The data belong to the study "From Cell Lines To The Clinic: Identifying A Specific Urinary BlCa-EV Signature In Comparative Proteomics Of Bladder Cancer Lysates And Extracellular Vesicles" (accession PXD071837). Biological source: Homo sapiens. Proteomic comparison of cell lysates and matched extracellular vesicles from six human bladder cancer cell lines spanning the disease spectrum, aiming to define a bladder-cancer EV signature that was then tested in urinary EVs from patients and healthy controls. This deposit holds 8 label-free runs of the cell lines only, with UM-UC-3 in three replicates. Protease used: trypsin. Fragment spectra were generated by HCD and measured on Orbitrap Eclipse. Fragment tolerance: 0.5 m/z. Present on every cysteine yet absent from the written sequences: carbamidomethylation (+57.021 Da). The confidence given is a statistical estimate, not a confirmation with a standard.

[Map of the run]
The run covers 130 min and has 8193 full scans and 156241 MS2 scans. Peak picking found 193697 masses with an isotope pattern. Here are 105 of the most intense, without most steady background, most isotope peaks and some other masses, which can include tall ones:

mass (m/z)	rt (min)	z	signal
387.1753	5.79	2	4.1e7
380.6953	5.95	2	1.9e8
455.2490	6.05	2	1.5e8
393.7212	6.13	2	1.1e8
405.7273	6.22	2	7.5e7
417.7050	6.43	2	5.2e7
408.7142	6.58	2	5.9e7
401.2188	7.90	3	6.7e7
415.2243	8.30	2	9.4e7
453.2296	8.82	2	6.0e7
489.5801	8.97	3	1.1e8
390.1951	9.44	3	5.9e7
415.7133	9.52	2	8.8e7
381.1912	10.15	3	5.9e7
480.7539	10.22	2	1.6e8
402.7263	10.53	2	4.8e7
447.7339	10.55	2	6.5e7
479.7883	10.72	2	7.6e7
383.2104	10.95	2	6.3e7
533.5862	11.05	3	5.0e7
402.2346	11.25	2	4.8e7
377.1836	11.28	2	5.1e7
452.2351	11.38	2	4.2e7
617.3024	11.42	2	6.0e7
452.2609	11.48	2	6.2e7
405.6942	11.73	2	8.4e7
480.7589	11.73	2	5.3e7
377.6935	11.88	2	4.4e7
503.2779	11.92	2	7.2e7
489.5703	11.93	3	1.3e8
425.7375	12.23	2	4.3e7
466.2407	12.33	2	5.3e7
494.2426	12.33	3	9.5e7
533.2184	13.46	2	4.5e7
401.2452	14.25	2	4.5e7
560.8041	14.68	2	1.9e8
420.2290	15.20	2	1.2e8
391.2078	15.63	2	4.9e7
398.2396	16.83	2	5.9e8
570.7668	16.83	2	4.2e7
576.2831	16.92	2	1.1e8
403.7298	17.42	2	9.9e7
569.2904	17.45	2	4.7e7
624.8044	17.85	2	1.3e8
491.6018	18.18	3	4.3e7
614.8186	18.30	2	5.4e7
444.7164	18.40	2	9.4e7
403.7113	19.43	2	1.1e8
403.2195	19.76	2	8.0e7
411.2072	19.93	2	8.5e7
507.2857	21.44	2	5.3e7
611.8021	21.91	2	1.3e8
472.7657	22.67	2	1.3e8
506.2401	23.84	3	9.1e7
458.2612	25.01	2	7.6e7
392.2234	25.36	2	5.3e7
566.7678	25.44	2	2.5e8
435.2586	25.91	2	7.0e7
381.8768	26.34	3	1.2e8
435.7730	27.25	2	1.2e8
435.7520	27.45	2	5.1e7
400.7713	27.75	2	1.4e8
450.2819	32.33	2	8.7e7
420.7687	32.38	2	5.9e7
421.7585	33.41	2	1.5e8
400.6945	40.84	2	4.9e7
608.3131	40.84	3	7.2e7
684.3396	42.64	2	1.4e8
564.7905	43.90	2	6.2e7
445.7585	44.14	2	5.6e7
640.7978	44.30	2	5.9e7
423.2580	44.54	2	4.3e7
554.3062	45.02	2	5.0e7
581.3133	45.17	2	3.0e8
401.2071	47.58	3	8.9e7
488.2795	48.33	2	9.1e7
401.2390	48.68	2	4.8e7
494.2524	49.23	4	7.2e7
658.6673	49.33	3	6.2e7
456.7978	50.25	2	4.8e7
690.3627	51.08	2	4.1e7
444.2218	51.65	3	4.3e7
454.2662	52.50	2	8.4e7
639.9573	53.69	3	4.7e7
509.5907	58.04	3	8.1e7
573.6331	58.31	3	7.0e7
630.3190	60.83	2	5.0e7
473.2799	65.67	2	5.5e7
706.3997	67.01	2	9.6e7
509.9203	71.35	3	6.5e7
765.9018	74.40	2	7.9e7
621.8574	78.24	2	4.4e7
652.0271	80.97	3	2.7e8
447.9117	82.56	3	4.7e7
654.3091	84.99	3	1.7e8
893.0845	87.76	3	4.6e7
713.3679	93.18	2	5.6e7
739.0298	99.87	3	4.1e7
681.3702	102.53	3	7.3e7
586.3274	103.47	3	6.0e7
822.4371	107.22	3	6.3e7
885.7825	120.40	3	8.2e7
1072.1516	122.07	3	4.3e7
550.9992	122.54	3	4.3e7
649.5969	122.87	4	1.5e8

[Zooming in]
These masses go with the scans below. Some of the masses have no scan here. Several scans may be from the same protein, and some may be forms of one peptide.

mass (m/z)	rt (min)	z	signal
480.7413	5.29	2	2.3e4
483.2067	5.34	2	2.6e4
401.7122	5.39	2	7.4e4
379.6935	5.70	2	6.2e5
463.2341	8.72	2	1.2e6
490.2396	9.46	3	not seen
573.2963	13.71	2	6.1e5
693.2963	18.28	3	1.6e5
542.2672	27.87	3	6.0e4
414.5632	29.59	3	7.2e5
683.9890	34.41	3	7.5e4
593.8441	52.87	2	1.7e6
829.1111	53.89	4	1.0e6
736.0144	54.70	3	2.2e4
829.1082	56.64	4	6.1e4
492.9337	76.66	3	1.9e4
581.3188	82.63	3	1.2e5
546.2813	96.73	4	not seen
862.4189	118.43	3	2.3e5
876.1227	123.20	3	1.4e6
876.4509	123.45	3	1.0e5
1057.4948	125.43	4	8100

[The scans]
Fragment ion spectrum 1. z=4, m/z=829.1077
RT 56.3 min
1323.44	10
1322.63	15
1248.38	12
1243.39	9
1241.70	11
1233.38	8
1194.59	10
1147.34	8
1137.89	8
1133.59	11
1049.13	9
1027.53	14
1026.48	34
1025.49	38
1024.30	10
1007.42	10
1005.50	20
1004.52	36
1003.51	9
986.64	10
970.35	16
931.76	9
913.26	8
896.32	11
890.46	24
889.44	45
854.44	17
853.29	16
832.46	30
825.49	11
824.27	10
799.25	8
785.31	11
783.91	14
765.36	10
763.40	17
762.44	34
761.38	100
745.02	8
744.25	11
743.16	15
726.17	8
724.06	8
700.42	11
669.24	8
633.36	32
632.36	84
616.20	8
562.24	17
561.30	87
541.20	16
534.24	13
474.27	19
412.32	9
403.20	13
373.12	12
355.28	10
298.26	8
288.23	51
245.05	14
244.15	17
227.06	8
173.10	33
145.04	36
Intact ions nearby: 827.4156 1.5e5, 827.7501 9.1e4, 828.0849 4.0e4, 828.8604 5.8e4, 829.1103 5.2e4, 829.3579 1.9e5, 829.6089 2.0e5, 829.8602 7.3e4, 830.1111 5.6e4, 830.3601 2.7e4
Rank 1: TAMSTPHVAEPAENEQDEQDEN(deam)GAEASADLR (confidence 0.90)
Ion assignments: y2 +LR (288.23) | y3 +D (403.20) | y4 +A (474.27) | y5 +S (561.30) | y6 +A (632.36) | y7 +E (761.38) | y8 +A (832.46) | y9 +G (889.44) | y10 +N(deam) (1004.52) | y11 +E (1133.59) | b2 +TA (173.10) | b7 (726.17) | b8 +V (825.49) | b10 +AE (1025.49) | b13 +PAE (1322.63) | b23^2 (1241.70) | b10-18 (1007.42) | a2 (145.04) | y5 M+1 (562.24) | y6 M+1 (633.36) | y7 M+1 (762.44) | y9 M+1 (890.46) | y10 M+1 (1005.50) | b13 M+1 (1323.44)

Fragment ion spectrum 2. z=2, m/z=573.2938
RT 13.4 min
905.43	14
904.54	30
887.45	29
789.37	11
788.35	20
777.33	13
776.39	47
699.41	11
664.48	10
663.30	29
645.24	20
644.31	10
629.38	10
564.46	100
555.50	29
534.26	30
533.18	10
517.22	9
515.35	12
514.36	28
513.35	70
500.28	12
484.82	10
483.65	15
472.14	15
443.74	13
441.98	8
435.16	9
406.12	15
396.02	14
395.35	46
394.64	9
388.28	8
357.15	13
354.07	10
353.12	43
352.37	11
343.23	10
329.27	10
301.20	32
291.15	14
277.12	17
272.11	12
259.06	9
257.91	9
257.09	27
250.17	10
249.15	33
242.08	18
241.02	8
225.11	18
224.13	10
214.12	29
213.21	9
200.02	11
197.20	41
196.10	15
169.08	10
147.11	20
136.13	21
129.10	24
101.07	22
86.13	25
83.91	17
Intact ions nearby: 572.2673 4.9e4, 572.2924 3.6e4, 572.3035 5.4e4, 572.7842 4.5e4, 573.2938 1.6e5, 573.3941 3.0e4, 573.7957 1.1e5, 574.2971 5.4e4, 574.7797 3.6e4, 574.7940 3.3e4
Rank 1: QIQLEQDSGK (confidence 0.99)
Ion assignments: y1 +K (147.11) | y3 +SG (291.15) | y4 +D (406.12) | y5 +Q (534.26) | y6 +E (663.30) | y7 +L (776.39) | y8 +Q (904.54) | b2 +QI (242.08) | y1-18 (129.10) | y5-17 (517.22) | y8-17 (887.45) | b2-18 (224.13) | b2-17 (225.11) | b3-17 (353.12) | a1 (101.07) | a2 (214.12) | parent-18^2 (564.46) | imm L/I (86.13) | b3-17 M+1 (354.07) | y6 M+1 (664.48) | y7 M+1 (777.33) | y8 M+1 (905.43)

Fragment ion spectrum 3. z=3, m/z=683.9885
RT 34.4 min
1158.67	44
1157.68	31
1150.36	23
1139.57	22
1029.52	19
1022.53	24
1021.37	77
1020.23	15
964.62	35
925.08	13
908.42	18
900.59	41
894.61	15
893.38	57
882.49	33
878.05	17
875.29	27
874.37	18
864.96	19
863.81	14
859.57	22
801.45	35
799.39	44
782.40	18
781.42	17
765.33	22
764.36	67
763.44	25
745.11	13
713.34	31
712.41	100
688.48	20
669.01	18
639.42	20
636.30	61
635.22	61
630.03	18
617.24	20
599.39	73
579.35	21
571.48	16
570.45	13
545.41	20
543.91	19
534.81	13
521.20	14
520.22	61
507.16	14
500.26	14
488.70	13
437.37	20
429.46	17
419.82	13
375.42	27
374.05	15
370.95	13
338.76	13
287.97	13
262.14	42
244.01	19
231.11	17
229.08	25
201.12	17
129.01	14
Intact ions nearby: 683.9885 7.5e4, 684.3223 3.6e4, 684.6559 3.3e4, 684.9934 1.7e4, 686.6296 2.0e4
Rank 1: KLEEVLSTEGAEEN(deam)GNSDK (confidence 0.95)
Ion assignments: y2 +DK (262.14) | y5 +GNS (520.22) | y6 +N(deam) (635.22) | y7 +E (764.36) | y8 +E (893.38) | y10 +GA (1021.37) | y11 +E (1150.36) | b4 (500.26) | b5 +V (599.39) | b6 +L (712.41) | b7 +S (799.39) | b8 +T (900.59) | b9 +E (1029.52) | b10^2 +G (543.91) | b11 +A (1157.68) | b11^2 (579.35) | b7-18 (781.42) | b7-17 (782.40) | b8-18 (882.49) | b10-18^2 (534.81) | b11-18 (1139.57) | b11-18^2 (570.45) | y6-18 or y12-18^2 (617.24) | y5 M+1 (521.20) | b6 M+1 (713.34) | y7 M+1 (765.33) | y10 M+1 (1022.53)

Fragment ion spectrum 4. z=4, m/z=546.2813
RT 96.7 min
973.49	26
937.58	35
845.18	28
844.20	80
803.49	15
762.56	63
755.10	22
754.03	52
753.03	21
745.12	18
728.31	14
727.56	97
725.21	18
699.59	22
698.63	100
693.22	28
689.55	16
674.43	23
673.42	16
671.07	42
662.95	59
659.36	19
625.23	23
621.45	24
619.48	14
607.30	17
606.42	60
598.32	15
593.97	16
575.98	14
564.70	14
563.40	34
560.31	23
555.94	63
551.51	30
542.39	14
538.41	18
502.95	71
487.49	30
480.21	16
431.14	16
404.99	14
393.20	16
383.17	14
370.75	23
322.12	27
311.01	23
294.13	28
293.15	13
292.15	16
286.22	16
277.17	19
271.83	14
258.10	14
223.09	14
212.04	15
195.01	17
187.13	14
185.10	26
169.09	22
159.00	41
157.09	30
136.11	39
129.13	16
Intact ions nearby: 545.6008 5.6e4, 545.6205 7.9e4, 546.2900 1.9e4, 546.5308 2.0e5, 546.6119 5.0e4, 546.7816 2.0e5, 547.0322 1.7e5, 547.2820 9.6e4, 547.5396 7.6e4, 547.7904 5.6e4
Rank 1: CALESPPTSQGPPPTVPPPPR (confidence 0.40)
Ion assignments: y5 (563.40) | b11^2 (564.70) | y1-18 (157.09) | b11-18^2 or y11^2 (555.94)

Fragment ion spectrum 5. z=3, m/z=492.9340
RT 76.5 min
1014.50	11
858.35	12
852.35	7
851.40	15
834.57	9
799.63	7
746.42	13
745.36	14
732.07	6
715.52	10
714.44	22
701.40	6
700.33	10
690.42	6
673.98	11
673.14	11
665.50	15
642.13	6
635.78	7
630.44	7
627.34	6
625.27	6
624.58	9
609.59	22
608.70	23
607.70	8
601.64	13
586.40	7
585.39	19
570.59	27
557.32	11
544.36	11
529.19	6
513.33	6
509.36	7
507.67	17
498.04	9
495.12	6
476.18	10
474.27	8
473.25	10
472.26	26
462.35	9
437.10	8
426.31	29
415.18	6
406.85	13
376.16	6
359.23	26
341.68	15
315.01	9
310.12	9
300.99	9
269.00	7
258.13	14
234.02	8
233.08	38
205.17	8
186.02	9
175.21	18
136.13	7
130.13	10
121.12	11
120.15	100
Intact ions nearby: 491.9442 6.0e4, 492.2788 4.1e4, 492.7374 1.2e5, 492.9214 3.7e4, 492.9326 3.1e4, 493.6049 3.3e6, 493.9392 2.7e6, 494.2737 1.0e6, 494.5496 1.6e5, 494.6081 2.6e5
Rank 1: FLTTYHELIPSR (confidence 0.99)
Ion assignments: y1 +R (175.21) | y3 +PS (359.23) | y4 +I (472.26) | y5 +L (585.39) | y6 +E (714.44) | y7 +H (851.40) | y7^2 (426.31) | y8 +Y (1014.50) | y8^2 (507.67) | y11^2 +LTT (665.50) | b6-18 (745.36) | a2 (233.08) | y10^2 or b10^2 (608.70) | imm F (120.15) | imm Y (136.13) | y4 M+1 (473.25) | y5 M+1 (586.40) | y6 M+1 (715.52) | y7 M+1 (852.35)

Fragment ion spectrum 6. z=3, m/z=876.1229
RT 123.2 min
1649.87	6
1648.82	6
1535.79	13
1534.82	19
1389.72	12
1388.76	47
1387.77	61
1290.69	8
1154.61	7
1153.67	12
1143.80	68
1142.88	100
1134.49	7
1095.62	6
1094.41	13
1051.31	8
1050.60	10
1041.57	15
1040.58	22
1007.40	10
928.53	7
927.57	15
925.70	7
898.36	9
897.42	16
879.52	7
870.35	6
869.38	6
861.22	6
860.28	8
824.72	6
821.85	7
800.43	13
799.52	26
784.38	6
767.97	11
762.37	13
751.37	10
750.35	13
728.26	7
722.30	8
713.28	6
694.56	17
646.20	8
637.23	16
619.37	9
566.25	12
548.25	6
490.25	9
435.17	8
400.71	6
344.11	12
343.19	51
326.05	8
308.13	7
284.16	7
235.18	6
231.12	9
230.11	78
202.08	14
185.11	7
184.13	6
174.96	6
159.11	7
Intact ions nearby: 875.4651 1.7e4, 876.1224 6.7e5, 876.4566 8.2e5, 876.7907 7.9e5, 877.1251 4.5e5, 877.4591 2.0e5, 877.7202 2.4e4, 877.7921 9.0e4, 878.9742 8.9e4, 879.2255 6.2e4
Rank 1: NDIPSSYMALFPHLLQPVLWER (confidence 0.99)
Ion assignments: y3 +WER (490.25) | y6 +PVL (799.52) | y6^2 (400.71) | y7 +Q (927.57) | y8 +L (1040.58) | y9 +L (1153.67) | y10 +H (1290.69) | y10^2 (646.20) | y11 +P (1387.77) | y11^2 (694.56) | y12 +F (1534.82) | y12^2 (767.97) | y13^2 +L (824.72) | y14^2 +A (860.28) | y15^2 +M (925.70) | y16^2 +Y (1007.40) | y17^2 +S (1050.60) | y18^2 +S (1094.41) | y19^2 +P (1142.88) | y19^3 (762.37) | b2 +ND (230.11) | b3 +I (343.19) | b3-17 (326.05) | b13-18^2 (728.26) | a2 (202.08) | imm W (159.11) | y6 M+1 (800.43) | y7 M+1 (928.53) | y8 M+1 (1041.57) | y9 M+1 (1154.61) | y11 M+1 (1388.76) | y12 M+1 (1535.79)

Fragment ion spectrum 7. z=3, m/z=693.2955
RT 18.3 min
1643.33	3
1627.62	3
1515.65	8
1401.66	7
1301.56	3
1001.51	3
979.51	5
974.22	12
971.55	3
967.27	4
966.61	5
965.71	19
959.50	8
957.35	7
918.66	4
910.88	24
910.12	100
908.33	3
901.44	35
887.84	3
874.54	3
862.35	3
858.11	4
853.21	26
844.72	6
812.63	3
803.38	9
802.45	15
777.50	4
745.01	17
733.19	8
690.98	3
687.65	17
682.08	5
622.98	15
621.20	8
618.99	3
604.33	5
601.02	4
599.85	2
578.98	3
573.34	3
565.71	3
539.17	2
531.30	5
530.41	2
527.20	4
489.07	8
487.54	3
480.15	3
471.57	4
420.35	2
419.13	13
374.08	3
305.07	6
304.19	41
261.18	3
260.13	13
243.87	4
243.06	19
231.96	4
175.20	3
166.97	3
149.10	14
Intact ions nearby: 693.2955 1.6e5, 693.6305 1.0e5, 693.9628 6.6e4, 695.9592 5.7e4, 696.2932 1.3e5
Rank 1: MQNTDDEERPQLSDDER (confidence 0.99)
Ion assignments: y1 +R (175.20) | y2 +E (304.19) | y3 +D (419.13) | y5 +SD (621.20) | y7 +QL (862.35) | y8 +P (959.50) | y8^2 (480.15) | y10^2 +ER (622.98) | y12^2 +DE (745.01) | y13^2 +D (802.45) | y14^2 +T (853.21) | y15^2 +N (910.12) | y16^2 +Q (974.22) | b2 +MQ (260.13) | b3 +N (374.08) | b15^2 (887.84) | y5-17 (604.33) | y16-17^2 (965.71) | b2-17 (243.06) | b10-18^2 (599.85)

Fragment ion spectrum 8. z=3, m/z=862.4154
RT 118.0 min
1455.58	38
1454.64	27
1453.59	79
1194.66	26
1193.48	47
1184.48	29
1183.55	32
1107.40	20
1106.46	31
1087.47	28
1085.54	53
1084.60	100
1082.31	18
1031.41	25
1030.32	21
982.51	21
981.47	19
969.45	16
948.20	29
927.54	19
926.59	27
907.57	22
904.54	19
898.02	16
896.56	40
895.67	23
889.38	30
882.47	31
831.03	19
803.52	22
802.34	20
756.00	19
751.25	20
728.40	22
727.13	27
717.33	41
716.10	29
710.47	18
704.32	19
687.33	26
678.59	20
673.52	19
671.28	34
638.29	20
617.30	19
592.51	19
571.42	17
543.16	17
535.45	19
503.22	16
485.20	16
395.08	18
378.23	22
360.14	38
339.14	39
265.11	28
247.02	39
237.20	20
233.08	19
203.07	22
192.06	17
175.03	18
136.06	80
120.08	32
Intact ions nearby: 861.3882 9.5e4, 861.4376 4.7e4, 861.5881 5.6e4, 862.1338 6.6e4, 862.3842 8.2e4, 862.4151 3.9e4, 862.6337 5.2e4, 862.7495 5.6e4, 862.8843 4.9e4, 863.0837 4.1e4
Rank 1: FFEGPVTGIFSGYVN(deam)SMLQEYAK (confidence 0.90)
Ion assignments: y5 (638.29) | y7 +ML (882.47) | y8 +S (969.45) | y8^2 (485.20) | y9 +N(deam) (1084.60) | y10 +V (1183.55) | y16^2 (904.54) | b6^2 (339.14) | y16-18^2 (895.67) | y6 or b14^2 (751.25) | imm F (120.08) | imm Y (136.06) | y9 M+1 (1085.54) | y10 M+1 (1184.48)

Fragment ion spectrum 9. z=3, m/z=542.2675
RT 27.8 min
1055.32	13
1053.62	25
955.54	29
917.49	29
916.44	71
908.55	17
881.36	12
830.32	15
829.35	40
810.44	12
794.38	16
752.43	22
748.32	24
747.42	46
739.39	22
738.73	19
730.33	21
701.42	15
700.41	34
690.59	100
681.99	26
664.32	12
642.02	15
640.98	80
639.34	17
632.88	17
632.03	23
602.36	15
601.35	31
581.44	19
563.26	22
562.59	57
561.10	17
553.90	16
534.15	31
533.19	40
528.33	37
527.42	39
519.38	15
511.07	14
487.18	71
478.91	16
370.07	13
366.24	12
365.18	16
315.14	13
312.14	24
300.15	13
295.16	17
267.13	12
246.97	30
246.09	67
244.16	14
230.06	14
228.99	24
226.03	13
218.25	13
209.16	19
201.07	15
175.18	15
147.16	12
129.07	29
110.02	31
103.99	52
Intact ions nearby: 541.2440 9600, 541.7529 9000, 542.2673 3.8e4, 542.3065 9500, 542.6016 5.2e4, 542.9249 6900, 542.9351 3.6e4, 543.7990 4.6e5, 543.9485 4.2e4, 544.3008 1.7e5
Rank 1: MNVGVAHSEVNPNTR (confidence 0.99)
Ion assignments: y1 +R (175.18) | y4 +PNT (487.18) | y4^2 (244.16) | y5 +N (601.35) | y6 +V (700.41) | y7 +E (829.35) | y8 +S (916.44) | y9 +H (1053.62) | y9^2 (527.42) | y10^2 +A (562.59) | y12^2 +GV (640.98) | y13^2 +V (690.59) | y14^2 +N (747.42) | b2 +MN (246.09) | y10-18^2 (553.90) | imm M (103.99) | imm H (110.02) | y5 M+1 (602.36) | y6 M+1 (701.42) | y7 M+1 (830.32) | y8 M+1 (917.49)

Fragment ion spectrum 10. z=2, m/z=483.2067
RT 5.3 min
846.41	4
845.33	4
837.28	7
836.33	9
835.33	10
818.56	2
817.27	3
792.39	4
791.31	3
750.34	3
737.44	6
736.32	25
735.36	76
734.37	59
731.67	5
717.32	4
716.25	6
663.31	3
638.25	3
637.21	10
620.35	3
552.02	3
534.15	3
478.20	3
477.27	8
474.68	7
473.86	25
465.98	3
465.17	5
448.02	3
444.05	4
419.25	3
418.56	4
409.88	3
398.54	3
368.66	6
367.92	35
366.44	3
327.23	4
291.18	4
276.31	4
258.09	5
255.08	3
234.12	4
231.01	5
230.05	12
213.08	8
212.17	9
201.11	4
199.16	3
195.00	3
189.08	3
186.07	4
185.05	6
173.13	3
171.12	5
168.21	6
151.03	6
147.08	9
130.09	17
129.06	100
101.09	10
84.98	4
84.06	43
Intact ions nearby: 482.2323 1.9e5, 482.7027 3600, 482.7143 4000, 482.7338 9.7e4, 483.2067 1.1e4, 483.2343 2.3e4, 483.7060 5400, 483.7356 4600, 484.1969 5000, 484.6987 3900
Rank 1: QSSEEEEK (confidence 0.90)
Ion assignments: y1 +K (147.08) | y2 +E (276.31) | y4 +EE (534.15) | y5 +E (663.31) | y6 +S (750.34) | y1-18 (129.06) | b2-17 (199.16) | a1 (101.09) | parent-18^2 (473.86)

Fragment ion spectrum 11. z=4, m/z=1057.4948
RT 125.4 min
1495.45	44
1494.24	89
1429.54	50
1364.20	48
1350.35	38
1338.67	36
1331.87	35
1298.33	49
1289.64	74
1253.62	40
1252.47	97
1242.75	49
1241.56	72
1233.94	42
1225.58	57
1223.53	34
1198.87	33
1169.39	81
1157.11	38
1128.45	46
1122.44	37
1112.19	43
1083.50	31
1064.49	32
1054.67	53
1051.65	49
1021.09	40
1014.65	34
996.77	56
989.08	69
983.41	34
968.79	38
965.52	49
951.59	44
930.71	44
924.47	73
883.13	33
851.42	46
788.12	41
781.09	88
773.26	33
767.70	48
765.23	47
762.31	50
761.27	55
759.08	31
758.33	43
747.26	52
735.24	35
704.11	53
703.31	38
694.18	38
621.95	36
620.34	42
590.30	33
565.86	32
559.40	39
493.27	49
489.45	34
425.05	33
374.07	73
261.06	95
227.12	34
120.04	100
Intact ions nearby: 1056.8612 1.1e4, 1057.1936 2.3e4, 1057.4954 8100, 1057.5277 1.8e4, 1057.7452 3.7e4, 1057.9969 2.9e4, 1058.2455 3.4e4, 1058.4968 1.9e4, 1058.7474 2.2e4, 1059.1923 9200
Rank 1: LFYSLNFQDLPEFFEDNMETWMNNFHTLLTLDNK (confidence 0.90)
Ion assignments: y5 (590.30) | y6 +L (703.31) | y12 (1429.54) | y17^2 (1054.67) | y19^2 +DN (1169.39) | y20^2 +E (1233.94) | b9 (1128.45) | b10 +L (1241.56) | b11 +P (1338.67) | b10-18 (1223.53) | y2 or b2 (261.06) | imm F (120.04) | b10 M+1 (1242.75)

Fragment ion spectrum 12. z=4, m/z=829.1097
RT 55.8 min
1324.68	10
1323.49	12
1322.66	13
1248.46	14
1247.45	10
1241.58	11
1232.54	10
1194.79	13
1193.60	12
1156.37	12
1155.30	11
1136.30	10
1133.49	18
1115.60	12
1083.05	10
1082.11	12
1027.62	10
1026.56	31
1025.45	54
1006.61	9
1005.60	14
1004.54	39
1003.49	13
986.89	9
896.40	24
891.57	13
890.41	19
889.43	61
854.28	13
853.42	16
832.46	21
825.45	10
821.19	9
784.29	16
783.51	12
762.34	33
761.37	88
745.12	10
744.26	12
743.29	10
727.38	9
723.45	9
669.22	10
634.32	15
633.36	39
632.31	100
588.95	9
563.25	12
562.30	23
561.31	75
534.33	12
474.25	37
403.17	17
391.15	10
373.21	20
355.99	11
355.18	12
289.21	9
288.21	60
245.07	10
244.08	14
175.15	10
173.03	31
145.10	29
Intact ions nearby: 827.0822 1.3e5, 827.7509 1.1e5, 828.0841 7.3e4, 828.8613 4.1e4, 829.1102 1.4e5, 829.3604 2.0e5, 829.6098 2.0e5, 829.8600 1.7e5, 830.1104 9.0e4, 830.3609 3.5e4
The same precursor as scan 1. Shared peaks include that scan's y4, y5, y6, y7, y8, y9, y10 and y11.
Rank 1: TAMSTPHVAEPAENEQDEQDEN(deam)GAEASADLR (confidence 0.90); or TAMSTPHVAEPAENEQDEQDENGAEASADLR via the M+1 peak (confidence 0.05)
Ion assignments (top candidate): y1 +R (175.15) | y2 +L (288.21) | y3 +D (403.17) | y4 +A (474.25) | y5 +S (561.31) | y6 +A (632.31) | y7 +E (761.37) | y8 +A (832.46) | y9 +G (889.43) | y10 +N(deam) (1004.54) | y11 +E (1133.49) | y12 +D (1248.46) | b2 +TA (173.03) | b4 +MS (391.15) | b8 (825.45) | b9 +A (896.40) | b10 +E (1025.45) | b12 +PA (1193.60) | b13 +E (1322.66) | b15^2 +NE (783.51) | b23^2 (1241.58) | b20-18^2 (1082.11) | b23-18^2 (1232.54) | a2 (145.10) | y5 M+1 (562.30) | y6 M+1 (633.36) | y7 M+1 (762.34) | y9 M+1 (890.41) | y10 M+1 (1005.60) | b10 M+1 (1026.56) | b13 M+1 (1323.49)

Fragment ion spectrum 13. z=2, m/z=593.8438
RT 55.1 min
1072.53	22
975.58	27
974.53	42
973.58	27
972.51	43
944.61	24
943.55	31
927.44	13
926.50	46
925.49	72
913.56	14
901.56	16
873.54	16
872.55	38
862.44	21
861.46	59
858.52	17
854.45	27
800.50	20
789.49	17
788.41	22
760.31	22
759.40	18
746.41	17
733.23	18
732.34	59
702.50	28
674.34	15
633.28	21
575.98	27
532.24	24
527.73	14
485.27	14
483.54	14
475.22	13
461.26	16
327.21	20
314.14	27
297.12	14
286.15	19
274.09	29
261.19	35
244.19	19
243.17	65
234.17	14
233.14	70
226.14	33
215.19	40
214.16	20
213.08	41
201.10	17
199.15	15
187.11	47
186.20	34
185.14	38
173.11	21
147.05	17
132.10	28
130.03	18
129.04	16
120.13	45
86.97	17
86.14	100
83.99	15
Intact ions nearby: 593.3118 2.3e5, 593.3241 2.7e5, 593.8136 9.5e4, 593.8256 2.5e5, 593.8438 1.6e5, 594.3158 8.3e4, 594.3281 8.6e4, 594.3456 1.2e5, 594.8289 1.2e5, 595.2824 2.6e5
Rank 1: SPTTPKSVKNK (confidence 0.80); or VLIEGSINSVR (confidence 0.05)
The fragments do not clearly separate these candidates.
Ion assignments (top candidate): y1 +K (147.05) | y2 +N (261.19) | y7 (800.50) | y8 +T (901.56) | b2 +SP (185.14) | b3 +T (286.15) | y1-18 (129.04) | y1-17 (130.03) | y2-18 (243.17)

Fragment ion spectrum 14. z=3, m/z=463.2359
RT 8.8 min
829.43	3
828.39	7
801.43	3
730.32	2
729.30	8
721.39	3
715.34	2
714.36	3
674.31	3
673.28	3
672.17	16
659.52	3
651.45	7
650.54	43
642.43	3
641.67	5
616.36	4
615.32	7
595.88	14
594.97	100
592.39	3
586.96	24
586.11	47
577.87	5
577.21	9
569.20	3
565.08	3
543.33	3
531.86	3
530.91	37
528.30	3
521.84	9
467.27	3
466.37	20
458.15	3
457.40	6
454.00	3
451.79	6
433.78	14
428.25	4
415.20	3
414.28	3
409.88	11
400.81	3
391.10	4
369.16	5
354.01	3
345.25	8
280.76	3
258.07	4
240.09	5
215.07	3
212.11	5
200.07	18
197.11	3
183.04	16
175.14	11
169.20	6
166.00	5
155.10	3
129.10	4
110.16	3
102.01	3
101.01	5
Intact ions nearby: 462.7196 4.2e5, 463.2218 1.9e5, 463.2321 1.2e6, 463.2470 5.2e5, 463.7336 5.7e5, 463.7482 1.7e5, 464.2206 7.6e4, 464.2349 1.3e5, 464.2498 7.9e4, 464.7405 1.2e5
Rank 1: AQQELEEQTRR (confidence 0.98)
Ion assignments: y1 +R (175.14) | y5^2 (345.25) | y6^2 +E (409.88) | y7^2 +L (466.37) | y8^2 +E (530.91) | y9^2 +Q (594.97) | b2 +AQ (200.07) | b7 (828.39) | y3-18 (414.28) | y8-18^2 (521.84) | y9-18^2 (586.11) | y10-18^3 (433.78) | b2-17 (183.04) | b7 M+1 (829.43)

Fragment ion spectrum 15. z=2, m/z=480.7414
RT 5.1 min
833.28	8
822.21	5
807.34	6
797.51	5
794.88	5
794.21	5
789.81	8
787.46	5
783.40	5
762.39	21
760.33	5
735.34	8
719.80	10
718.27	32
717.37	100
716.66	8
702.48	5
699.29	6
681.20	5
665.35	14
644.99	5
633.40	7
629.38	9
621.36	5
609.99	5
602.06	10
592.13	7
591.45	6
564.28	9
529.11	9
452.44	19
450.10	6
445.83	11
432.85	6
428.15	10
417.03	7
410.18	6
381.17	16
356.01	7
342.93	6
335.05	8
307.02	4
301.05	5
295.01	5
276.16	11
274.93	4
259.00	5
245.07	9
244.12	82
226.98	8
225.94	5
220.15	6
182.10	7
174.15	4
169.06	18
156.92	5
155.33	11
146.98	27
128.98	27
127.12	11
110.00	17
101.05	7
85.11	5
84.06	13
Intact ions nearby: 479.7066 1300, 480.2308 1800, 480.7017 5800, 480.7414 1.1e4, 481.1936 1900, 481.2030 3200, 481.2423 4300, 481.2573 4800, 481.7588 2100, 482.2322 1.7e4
Rank 1: QDSTERPK (confidence 0.70); or RTSQEDPK (confidence 0.15)
The fragments do not clearly separate these candidates.
Ion assignments (top candidate): y1 +K (146.98) | y4 +ERP (529.11) | y6 +ST (717.37) | y1-18 (128.98) | a1 (101.05) | y2 or b2 (244.12) | y6 M+1 (718.27)

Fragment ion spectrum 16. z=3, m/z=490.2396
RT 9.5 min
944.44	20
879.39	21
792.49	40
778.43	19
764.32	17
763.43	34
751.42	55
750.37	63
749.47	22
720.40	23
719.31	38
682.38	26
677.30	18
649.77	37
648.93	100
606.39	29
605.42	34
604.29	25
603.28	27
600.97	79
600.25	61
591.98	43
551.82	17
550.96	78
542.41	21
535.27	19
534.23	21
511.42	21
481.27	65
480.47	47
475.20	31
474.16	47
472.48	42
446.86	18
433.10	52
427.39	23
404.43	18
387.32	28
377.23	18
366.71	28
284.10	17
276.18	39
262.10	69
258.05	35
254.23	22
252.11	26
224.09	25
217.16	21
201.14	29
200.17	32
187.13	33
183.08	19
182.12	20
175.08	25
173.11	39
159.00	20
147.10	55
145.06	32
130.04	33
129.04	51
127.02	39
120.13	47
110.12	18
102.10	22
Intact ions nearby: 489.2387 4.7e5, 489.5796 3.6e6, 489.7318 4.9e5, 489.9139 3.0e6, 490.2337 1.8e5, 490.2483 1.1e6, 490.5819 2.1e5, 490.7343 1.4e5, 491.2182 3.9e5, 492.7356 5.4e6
Rank 1: DGPVRPQNAEEEK (confidence 0.99)
Ion assignments: y1 +K (147.10) | y2 +E (276.18) | y4 +EE (534.23) | y5 +A (605.42) | y6 +N (719.31) | y8 +PQ (944.44) | y9^2 +R (550.96) | y10^2 +V (600.25) | y11^2 +P (648.93) | y12^2 +G (677.30) | b2 +DG (173.11) | b7 (750.37) | b3-18 (252.11) | b7-18^2 (366.71) | a2 (145.06) | y11^3 or b8^2 (433.10)

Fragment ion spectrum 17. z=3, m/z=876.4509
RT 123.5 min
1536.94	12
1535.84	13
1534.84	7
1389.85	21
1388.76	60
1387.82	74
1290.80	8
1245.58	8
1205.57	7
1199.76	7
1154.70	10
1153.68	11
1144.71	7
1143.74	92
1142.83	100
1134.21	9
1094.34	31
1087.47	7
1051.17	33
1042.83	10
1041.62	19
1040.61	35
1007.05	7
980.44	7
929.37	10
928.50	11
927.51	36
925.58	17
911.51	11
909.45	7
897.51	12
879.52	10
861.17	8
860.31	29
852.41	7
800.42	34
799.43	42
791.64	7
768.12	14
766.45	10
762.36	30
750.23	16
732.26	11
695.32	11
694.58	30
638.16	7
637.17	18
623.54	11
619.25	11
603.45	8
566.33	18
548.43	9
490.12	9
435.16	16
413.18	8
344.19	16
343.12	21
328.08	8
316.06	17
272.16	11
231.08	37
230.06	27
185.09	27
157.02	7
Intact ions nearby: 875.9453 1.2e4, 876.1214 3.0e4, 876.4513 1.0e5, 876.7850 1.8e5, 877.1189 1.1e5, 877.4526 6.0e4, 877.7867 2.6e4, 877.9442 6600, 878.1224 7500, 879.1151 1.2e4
Relative to scan 6, the neutral mass is about 0.98 Da heavier. The peaks in common include that scan's y12, y12^2, y14^2, y15^2, y16^2, y18^2, y19^2 and y19^3.
Rank 1: N(deam)DIPSSYMALFPHLLQPVLWER (confidence 0.70)
Ion assignments: y3 +WER (490.12) | y4 +L (603.45) | y6 +PV (799.43) | y7 +Q (927.51) | y8 +L (1040.61) | y9 +L (1153.68) | y10 +H (1290.80) | y11 +P (1387.82) | y11^2 (694.58) | y12 +F (1534.84) | y12^2 (768.12) | y14^2 +AL (860.31) | y15^2 +M (925.58) | y16^2 +Y (1007.05) | y18^2 +SS (1094.34) | y19^2 +P (1142.83) | y19^3 (762.36) | b2 +N(deam)D (231.08) | b9 (980.44) | a4 (413.18) | y7 M+1 (928.50) | y8 M+1 (1041.62) | y11 M+1 (1388.76)

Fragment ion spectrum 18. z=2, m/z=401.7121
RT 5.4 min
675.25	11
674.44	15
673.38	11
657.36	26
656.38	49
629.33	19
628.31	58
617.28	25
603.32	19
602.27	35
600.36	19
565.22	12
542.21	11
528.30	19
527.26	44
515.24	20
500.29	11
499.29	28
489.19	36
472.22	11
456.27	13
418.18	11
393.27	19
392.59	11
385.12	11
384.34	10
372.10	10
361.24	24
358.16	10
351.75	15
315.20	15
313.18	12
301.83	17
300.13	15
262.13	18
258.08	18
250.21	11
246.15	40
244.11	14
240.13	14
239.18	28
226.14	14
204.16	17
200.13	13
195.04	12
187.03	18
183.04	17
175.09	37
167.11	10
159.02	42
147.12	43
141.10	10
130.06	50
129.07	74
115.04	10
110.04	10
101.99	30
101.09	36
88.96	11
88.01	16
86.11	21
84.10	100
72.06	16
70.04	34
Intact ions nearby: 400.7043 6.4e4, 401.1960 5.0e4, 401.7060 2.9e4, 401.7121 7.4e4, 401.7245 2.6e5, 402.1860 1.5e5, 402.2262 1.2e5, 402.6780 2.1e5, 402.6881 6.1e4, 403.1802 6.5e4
Rank 1: AGEGRGAGK (confidence 0.85)
Ion assignments: y1 +K (147.12) | y2 +G (204.16) | y7 (674.44) | b2 +AG (129.07) | b3 +E (258.08) | b8 (656.38) | a2 (101.09) | b4 or y4-17 (315.20) | parent-18^2 (392.59) | b8 M+1 (657.36)

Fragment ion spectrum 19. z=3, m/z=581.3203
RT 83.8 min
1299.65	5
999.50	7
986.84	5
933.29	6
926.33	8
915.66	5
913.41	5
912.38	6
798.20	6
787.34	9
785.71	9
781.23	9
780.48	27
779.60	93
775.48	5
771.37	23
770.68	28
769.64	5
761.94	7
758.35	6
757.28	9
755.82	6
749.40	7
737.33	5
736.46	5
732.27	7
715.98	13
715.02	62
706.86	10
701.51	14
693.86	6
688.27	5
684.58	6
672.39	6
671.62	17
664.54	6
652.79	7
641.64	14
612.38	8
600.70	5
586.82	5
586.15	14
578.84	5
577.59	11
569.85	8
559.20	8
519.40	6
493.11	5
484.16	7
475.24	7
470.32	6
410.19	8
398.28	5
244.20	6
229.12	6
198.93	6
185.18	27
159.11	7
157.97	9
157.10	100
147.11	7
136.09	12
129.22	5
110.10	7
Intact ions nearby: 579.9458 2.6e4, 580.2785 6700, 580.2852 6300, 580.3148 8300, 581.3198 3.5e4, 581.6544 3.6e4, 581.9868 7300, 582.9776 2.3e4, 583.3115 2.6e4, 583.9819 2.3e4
Rank 1: AIESGILDRDLANNLK (confidence 0.99)
Ion assignments: y1 +K (147.11) | y5 (559.20) | y7 +DL (787.34) | y10^2 +LDR (586.15) | y12^2 +GI (671.62) | y13^2 +S (715.02) | y14^2 +E (779.60) | b2 +AI (185.18) | b8-18 (781.23) | a2 (157.10) | y10-18^2 or y10-17^2 (577.59) | y14-18^2 or y14-17^2 (770.68)

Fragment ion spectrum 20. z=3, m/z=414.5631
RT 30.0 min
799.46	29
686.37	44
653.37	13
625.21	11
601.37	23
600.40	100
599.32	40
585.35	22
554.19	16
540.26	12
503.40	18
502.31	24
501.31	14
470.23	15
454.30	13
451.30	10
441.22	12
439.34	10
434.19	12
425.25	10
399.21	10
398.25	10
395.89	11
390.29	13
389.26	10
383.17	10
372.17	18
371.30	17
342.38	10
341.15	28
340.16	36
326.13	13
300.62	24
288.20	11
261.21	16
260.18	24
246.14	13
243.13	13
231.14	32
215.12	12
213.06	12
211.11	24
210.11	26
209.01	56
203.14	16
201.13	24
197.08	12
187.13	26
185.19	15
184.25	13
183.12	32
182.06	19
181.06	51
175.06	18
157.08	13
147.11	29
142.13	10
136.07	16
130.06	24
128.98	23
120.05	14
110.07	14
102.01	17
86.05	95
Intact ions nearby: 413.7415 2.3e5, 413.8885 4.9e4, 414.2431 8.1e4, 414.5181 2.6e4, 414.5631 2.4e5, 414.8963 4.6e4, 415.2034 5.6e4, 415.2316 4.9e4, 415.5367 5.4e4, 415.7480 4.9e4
Rank 1: LTEVLTDSHVK (confidence 0.90)
Ion assignments: y1 +K (147.11) | y2 +V (246.14) | y3 +H (383.17) | y4 +S (470.23) | y5 +D (585.35) | y6 +T (686.37) | y7 +L (799.46) | b2 +LT (215.12) | b4-18 (425.25) | a2 (187.13) | imm L/I (86.05) | imm H (110.07)

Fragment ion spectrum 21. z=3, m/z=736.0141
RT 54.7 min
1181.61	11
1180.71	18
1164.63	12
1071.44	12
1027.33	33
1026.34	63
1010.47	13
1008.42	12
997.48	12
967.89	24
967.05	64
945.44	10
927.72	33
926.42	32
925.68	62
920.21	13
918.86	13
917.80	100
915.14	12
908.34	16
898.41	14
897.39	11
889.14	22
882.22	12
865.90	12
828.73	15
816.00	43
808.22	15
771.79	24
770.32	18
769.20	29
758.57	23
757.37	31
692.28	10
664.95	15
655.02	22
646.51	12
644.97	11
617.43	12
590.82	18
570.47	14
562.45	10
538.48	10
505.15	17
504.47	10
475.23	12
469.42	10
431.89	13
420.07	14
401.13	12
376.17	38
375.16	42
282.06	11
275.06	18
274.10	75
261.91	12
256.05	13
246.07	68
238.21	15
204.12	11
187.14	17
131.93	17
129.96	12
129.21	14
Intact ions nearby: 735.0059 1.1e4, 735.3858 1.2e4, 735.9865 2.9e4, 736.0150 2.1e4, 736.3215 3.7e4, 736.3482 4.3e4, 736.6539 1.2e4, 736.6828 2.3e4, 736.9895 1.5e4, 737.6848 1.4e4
Rank 1: GHSEEGGDEQPGTPAPALSELK (confidence 0.90)
Ion assignments: y7 (757.37) | y9 +PA (925.68) | y12 +PGT (1180.71) | y13^2 +Q (655.02) | b3 +GHS (282.06) | b8 (769.20) | b10 +EQ (1026.34) | b11^2 +P (562.45) | b18^2 (865.90) | b12^2 or y12^2 (590.82) | y18^2 or b9 (898.41) | b10-18 or y10-18 (1008.42) | b8 M+1 (770.32) | b10 M+1 (1027.33) | y12 M+1 (1181.61)

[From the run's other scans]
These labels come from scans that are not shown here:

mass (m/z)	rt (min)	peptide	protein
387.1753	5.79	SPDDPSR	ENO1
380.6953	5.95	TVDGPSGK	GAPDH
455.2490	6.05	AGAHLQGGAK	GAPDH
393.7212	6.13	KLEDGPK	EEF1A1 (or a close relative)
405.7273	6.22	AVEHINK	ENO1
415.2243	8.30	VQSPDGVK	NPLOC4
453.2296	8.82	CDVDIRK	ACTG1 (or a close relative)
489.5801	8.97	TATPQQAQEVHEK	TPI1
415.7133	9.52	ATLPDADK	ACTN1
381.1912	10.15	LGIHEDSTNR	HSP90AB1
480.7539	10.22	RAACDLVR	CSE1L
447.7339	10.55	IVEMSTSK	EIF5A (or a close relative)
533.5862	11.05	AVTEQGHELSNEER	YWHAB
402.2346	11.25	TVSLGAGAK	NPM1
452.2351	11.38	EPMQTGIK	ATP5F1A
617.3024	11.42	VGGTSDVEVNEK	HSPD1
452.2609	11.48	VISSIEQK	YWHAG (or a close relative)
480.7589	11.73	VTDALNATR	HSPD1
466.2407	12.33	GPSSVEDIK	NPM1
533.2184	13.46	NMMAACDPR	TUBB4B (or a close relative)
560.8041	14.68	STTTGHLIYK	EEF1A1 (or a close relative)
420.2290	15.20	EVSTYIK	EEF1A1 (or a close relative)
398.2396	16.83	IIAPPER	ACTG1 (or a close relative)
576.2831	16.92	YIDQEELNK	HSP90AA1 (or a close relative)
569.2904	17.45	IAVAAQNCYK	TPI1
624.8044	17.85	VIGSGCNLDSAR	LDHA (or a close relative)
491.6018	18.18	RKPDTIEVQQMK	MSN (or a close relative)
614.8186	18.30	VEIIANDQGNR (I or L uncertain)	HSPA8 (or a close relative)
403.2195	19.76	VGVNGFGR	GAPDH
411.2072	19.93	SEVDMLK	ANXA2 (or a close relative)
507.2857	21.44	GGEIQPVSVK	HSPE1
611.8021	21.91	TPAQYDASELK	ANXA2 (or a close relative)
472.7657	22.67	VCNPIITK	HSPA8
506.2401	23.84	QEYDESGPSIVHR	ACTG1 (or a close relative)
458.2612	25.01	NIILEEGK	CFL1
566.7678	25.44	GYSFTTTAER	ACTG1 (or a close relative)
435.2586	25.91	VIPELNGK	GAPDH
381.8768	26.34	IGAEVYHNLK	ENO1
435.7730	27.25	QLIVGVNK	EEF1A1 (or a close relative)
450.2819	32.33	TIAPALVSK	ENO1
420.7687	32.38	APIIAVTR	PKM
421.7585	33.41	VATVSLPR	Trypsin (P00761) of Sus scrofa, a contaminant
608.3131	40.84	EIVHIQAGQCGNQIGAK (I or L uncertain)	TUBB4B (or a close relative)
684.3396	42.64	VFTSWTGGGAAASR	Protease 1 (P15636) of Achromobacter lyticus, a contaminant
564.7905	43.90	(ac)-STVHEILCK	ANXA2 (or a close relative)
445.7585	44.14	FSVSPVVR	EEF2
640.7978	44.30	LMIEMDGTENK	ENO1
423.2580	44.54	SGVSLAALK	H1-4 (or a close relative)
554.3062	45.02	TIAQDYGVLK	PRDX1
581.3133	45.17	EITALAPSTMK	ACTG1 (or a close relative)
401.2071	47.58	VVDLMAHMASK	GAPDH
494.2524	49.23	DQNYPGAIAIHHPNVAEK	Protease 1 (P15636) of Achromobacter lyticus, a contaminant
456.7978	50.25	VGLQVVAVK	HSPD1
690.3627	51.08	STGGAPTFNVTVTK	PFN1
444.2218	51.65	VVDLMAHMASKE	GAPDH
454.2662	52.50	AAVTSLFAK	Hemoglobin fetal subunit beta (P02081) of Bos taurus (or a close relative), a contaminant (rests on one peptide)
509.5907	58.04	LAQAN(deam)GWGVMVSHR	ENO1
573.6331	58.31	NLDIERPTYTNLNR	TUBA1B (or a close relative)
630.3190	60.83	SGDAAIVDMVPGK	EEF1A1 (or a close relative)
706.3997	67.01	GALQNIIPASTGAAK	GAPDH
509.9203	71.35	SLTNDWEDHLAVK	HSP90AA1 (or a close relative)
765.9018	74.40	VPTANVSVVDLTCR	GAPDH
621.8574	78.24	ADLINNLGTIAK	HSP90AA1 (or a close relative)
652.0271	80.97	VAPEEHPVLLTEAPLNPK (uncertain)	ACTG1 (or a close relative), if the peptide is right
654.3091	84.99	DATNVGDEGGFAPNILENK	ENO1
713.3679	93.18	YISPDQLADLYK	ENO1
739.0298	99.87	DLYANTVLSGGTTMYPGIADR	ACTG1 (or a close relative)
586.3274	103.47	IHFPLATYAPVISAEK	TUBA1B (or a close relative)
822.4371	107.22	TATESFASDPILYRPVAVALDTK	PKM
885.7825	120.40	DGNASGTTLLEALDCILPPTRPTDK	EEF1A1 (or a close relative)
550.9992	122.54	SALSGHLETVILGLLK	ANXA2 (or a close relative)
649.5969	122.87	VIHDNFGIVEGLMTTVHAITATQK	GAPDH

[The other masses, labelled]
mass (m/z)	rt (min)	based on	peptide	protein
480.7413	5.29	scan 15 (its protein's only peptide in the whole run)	QDSTERPK (uncertain)	C9orf43, if the peptide is right (rests on one peptide)
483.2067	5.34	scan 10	QSSEEEEK	SLC39A7
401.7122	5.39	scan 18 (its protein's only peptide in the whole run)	AGEGRGAGK	USP31 (rests on one peptide)
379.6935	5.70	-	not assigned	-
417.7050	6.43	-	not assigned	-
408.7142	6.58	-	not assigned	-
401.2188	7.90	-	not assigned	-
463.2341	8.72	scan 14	AQQELEEQTRR	MSN
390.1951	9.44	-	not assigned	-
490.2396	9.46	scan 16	DGPVRPQNAEEEK	SLC39A7
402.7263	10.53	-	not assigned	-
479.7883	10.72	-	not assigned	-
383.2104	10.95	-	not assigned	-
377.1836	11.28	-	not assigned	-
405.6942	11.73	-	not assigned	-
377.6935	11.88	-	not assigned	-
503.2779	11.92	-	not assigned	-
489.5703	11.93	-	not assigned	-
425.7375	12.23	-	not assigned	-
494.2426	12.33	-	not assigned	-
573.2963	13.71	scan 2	QIQLEQDSGK	GATB
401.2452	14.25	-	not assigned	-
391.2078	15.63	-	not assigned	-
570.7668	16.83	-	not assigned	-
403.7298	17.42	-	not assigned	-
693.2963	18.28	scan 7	MQNTDDEERPQLSDDER	LEO1
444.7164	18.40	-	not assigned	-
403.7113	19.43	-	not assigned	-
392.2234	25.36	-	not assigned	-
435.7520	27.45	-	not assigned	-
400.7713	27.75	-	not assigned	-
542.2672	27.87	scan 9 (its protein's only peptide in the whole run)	MNVGVAHSEVNPNTR	ORMDL1 (or a close relative) (rests on one peptide)
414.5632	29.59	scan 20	LTEVLTDSHVK	GCN1
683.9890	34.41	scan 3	KLEEVLSTEGAEEN(deam)GNSDK	PPM1G
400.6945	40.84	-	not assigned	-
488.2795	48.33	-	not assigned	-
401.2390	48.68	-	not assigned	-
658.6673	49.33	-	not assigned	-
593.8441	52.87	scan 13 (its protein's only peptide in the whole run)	SPTTPKSVKNK (uncertain)	RASGRF1, if the peptide is right (rests on one peptide)
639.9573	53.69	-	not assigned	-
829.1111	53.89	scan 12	TAMSTPHVAEPAENEQDEQDEN(deam)GAEASADLR (modification uncertain)	MSN
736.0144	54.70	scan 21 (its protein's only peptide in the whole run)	GHSEEGGDEQPGTPAPALSELK	RNFT2 (rests on one peptide)
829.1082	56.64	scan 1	TAMSTPHVAEPAENEQDEQDEN(deam)GAEASADLR	MSN
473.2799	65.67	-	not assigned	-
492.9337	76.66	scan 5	FLTTYHELIPSR	SACS
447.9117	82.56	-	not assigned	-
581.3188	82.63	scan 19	AIESGILDRDLANNLK	MACF1
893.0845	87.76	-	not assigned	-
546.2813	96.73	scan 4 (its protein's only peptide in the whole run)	CALESPPTSQGPPPTVPPPPR (only a guess)	TREX1, if the peptide is right (rests on one peptide)
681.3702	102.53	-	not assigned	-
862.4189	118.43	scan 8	FFEGPVTGIFSGYVN(deam)SMLQEYAK	CSE1L
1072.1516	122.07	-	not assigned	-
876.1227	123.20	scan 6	NDIPSSYMALFPHLLQPVLWER	CSE1L
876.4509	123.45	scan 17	N(deam)DIPSSYMALFPHLLQPVLWER (uncertain)	CSE1L, if the peptide is right
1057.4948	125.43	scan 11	LFYSLNFQDLPEFFEDNMETWMNNFHTLLTLDNK	CSE1L

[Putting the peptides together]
- Scans 1, 12 and 14: 2 peptides of Moesin (MSN, P26038). These scans cover residues 361-371 and 465-495 of its 577 residues.
- Scans 6, 8 and 11: 3 peptides of Exportin-2 (CSE1L, P55060). These scans cover residues 218-251, 396-418 and 676-697 of its 971 residues. Scan 17 may belong here too.
- Scans 10 and 16: 2 peptides of Zinc transporter SLC39A7 (SLC39A7, Q92504). These scans cover residues 274-281 and 298-310 of its 469 residues.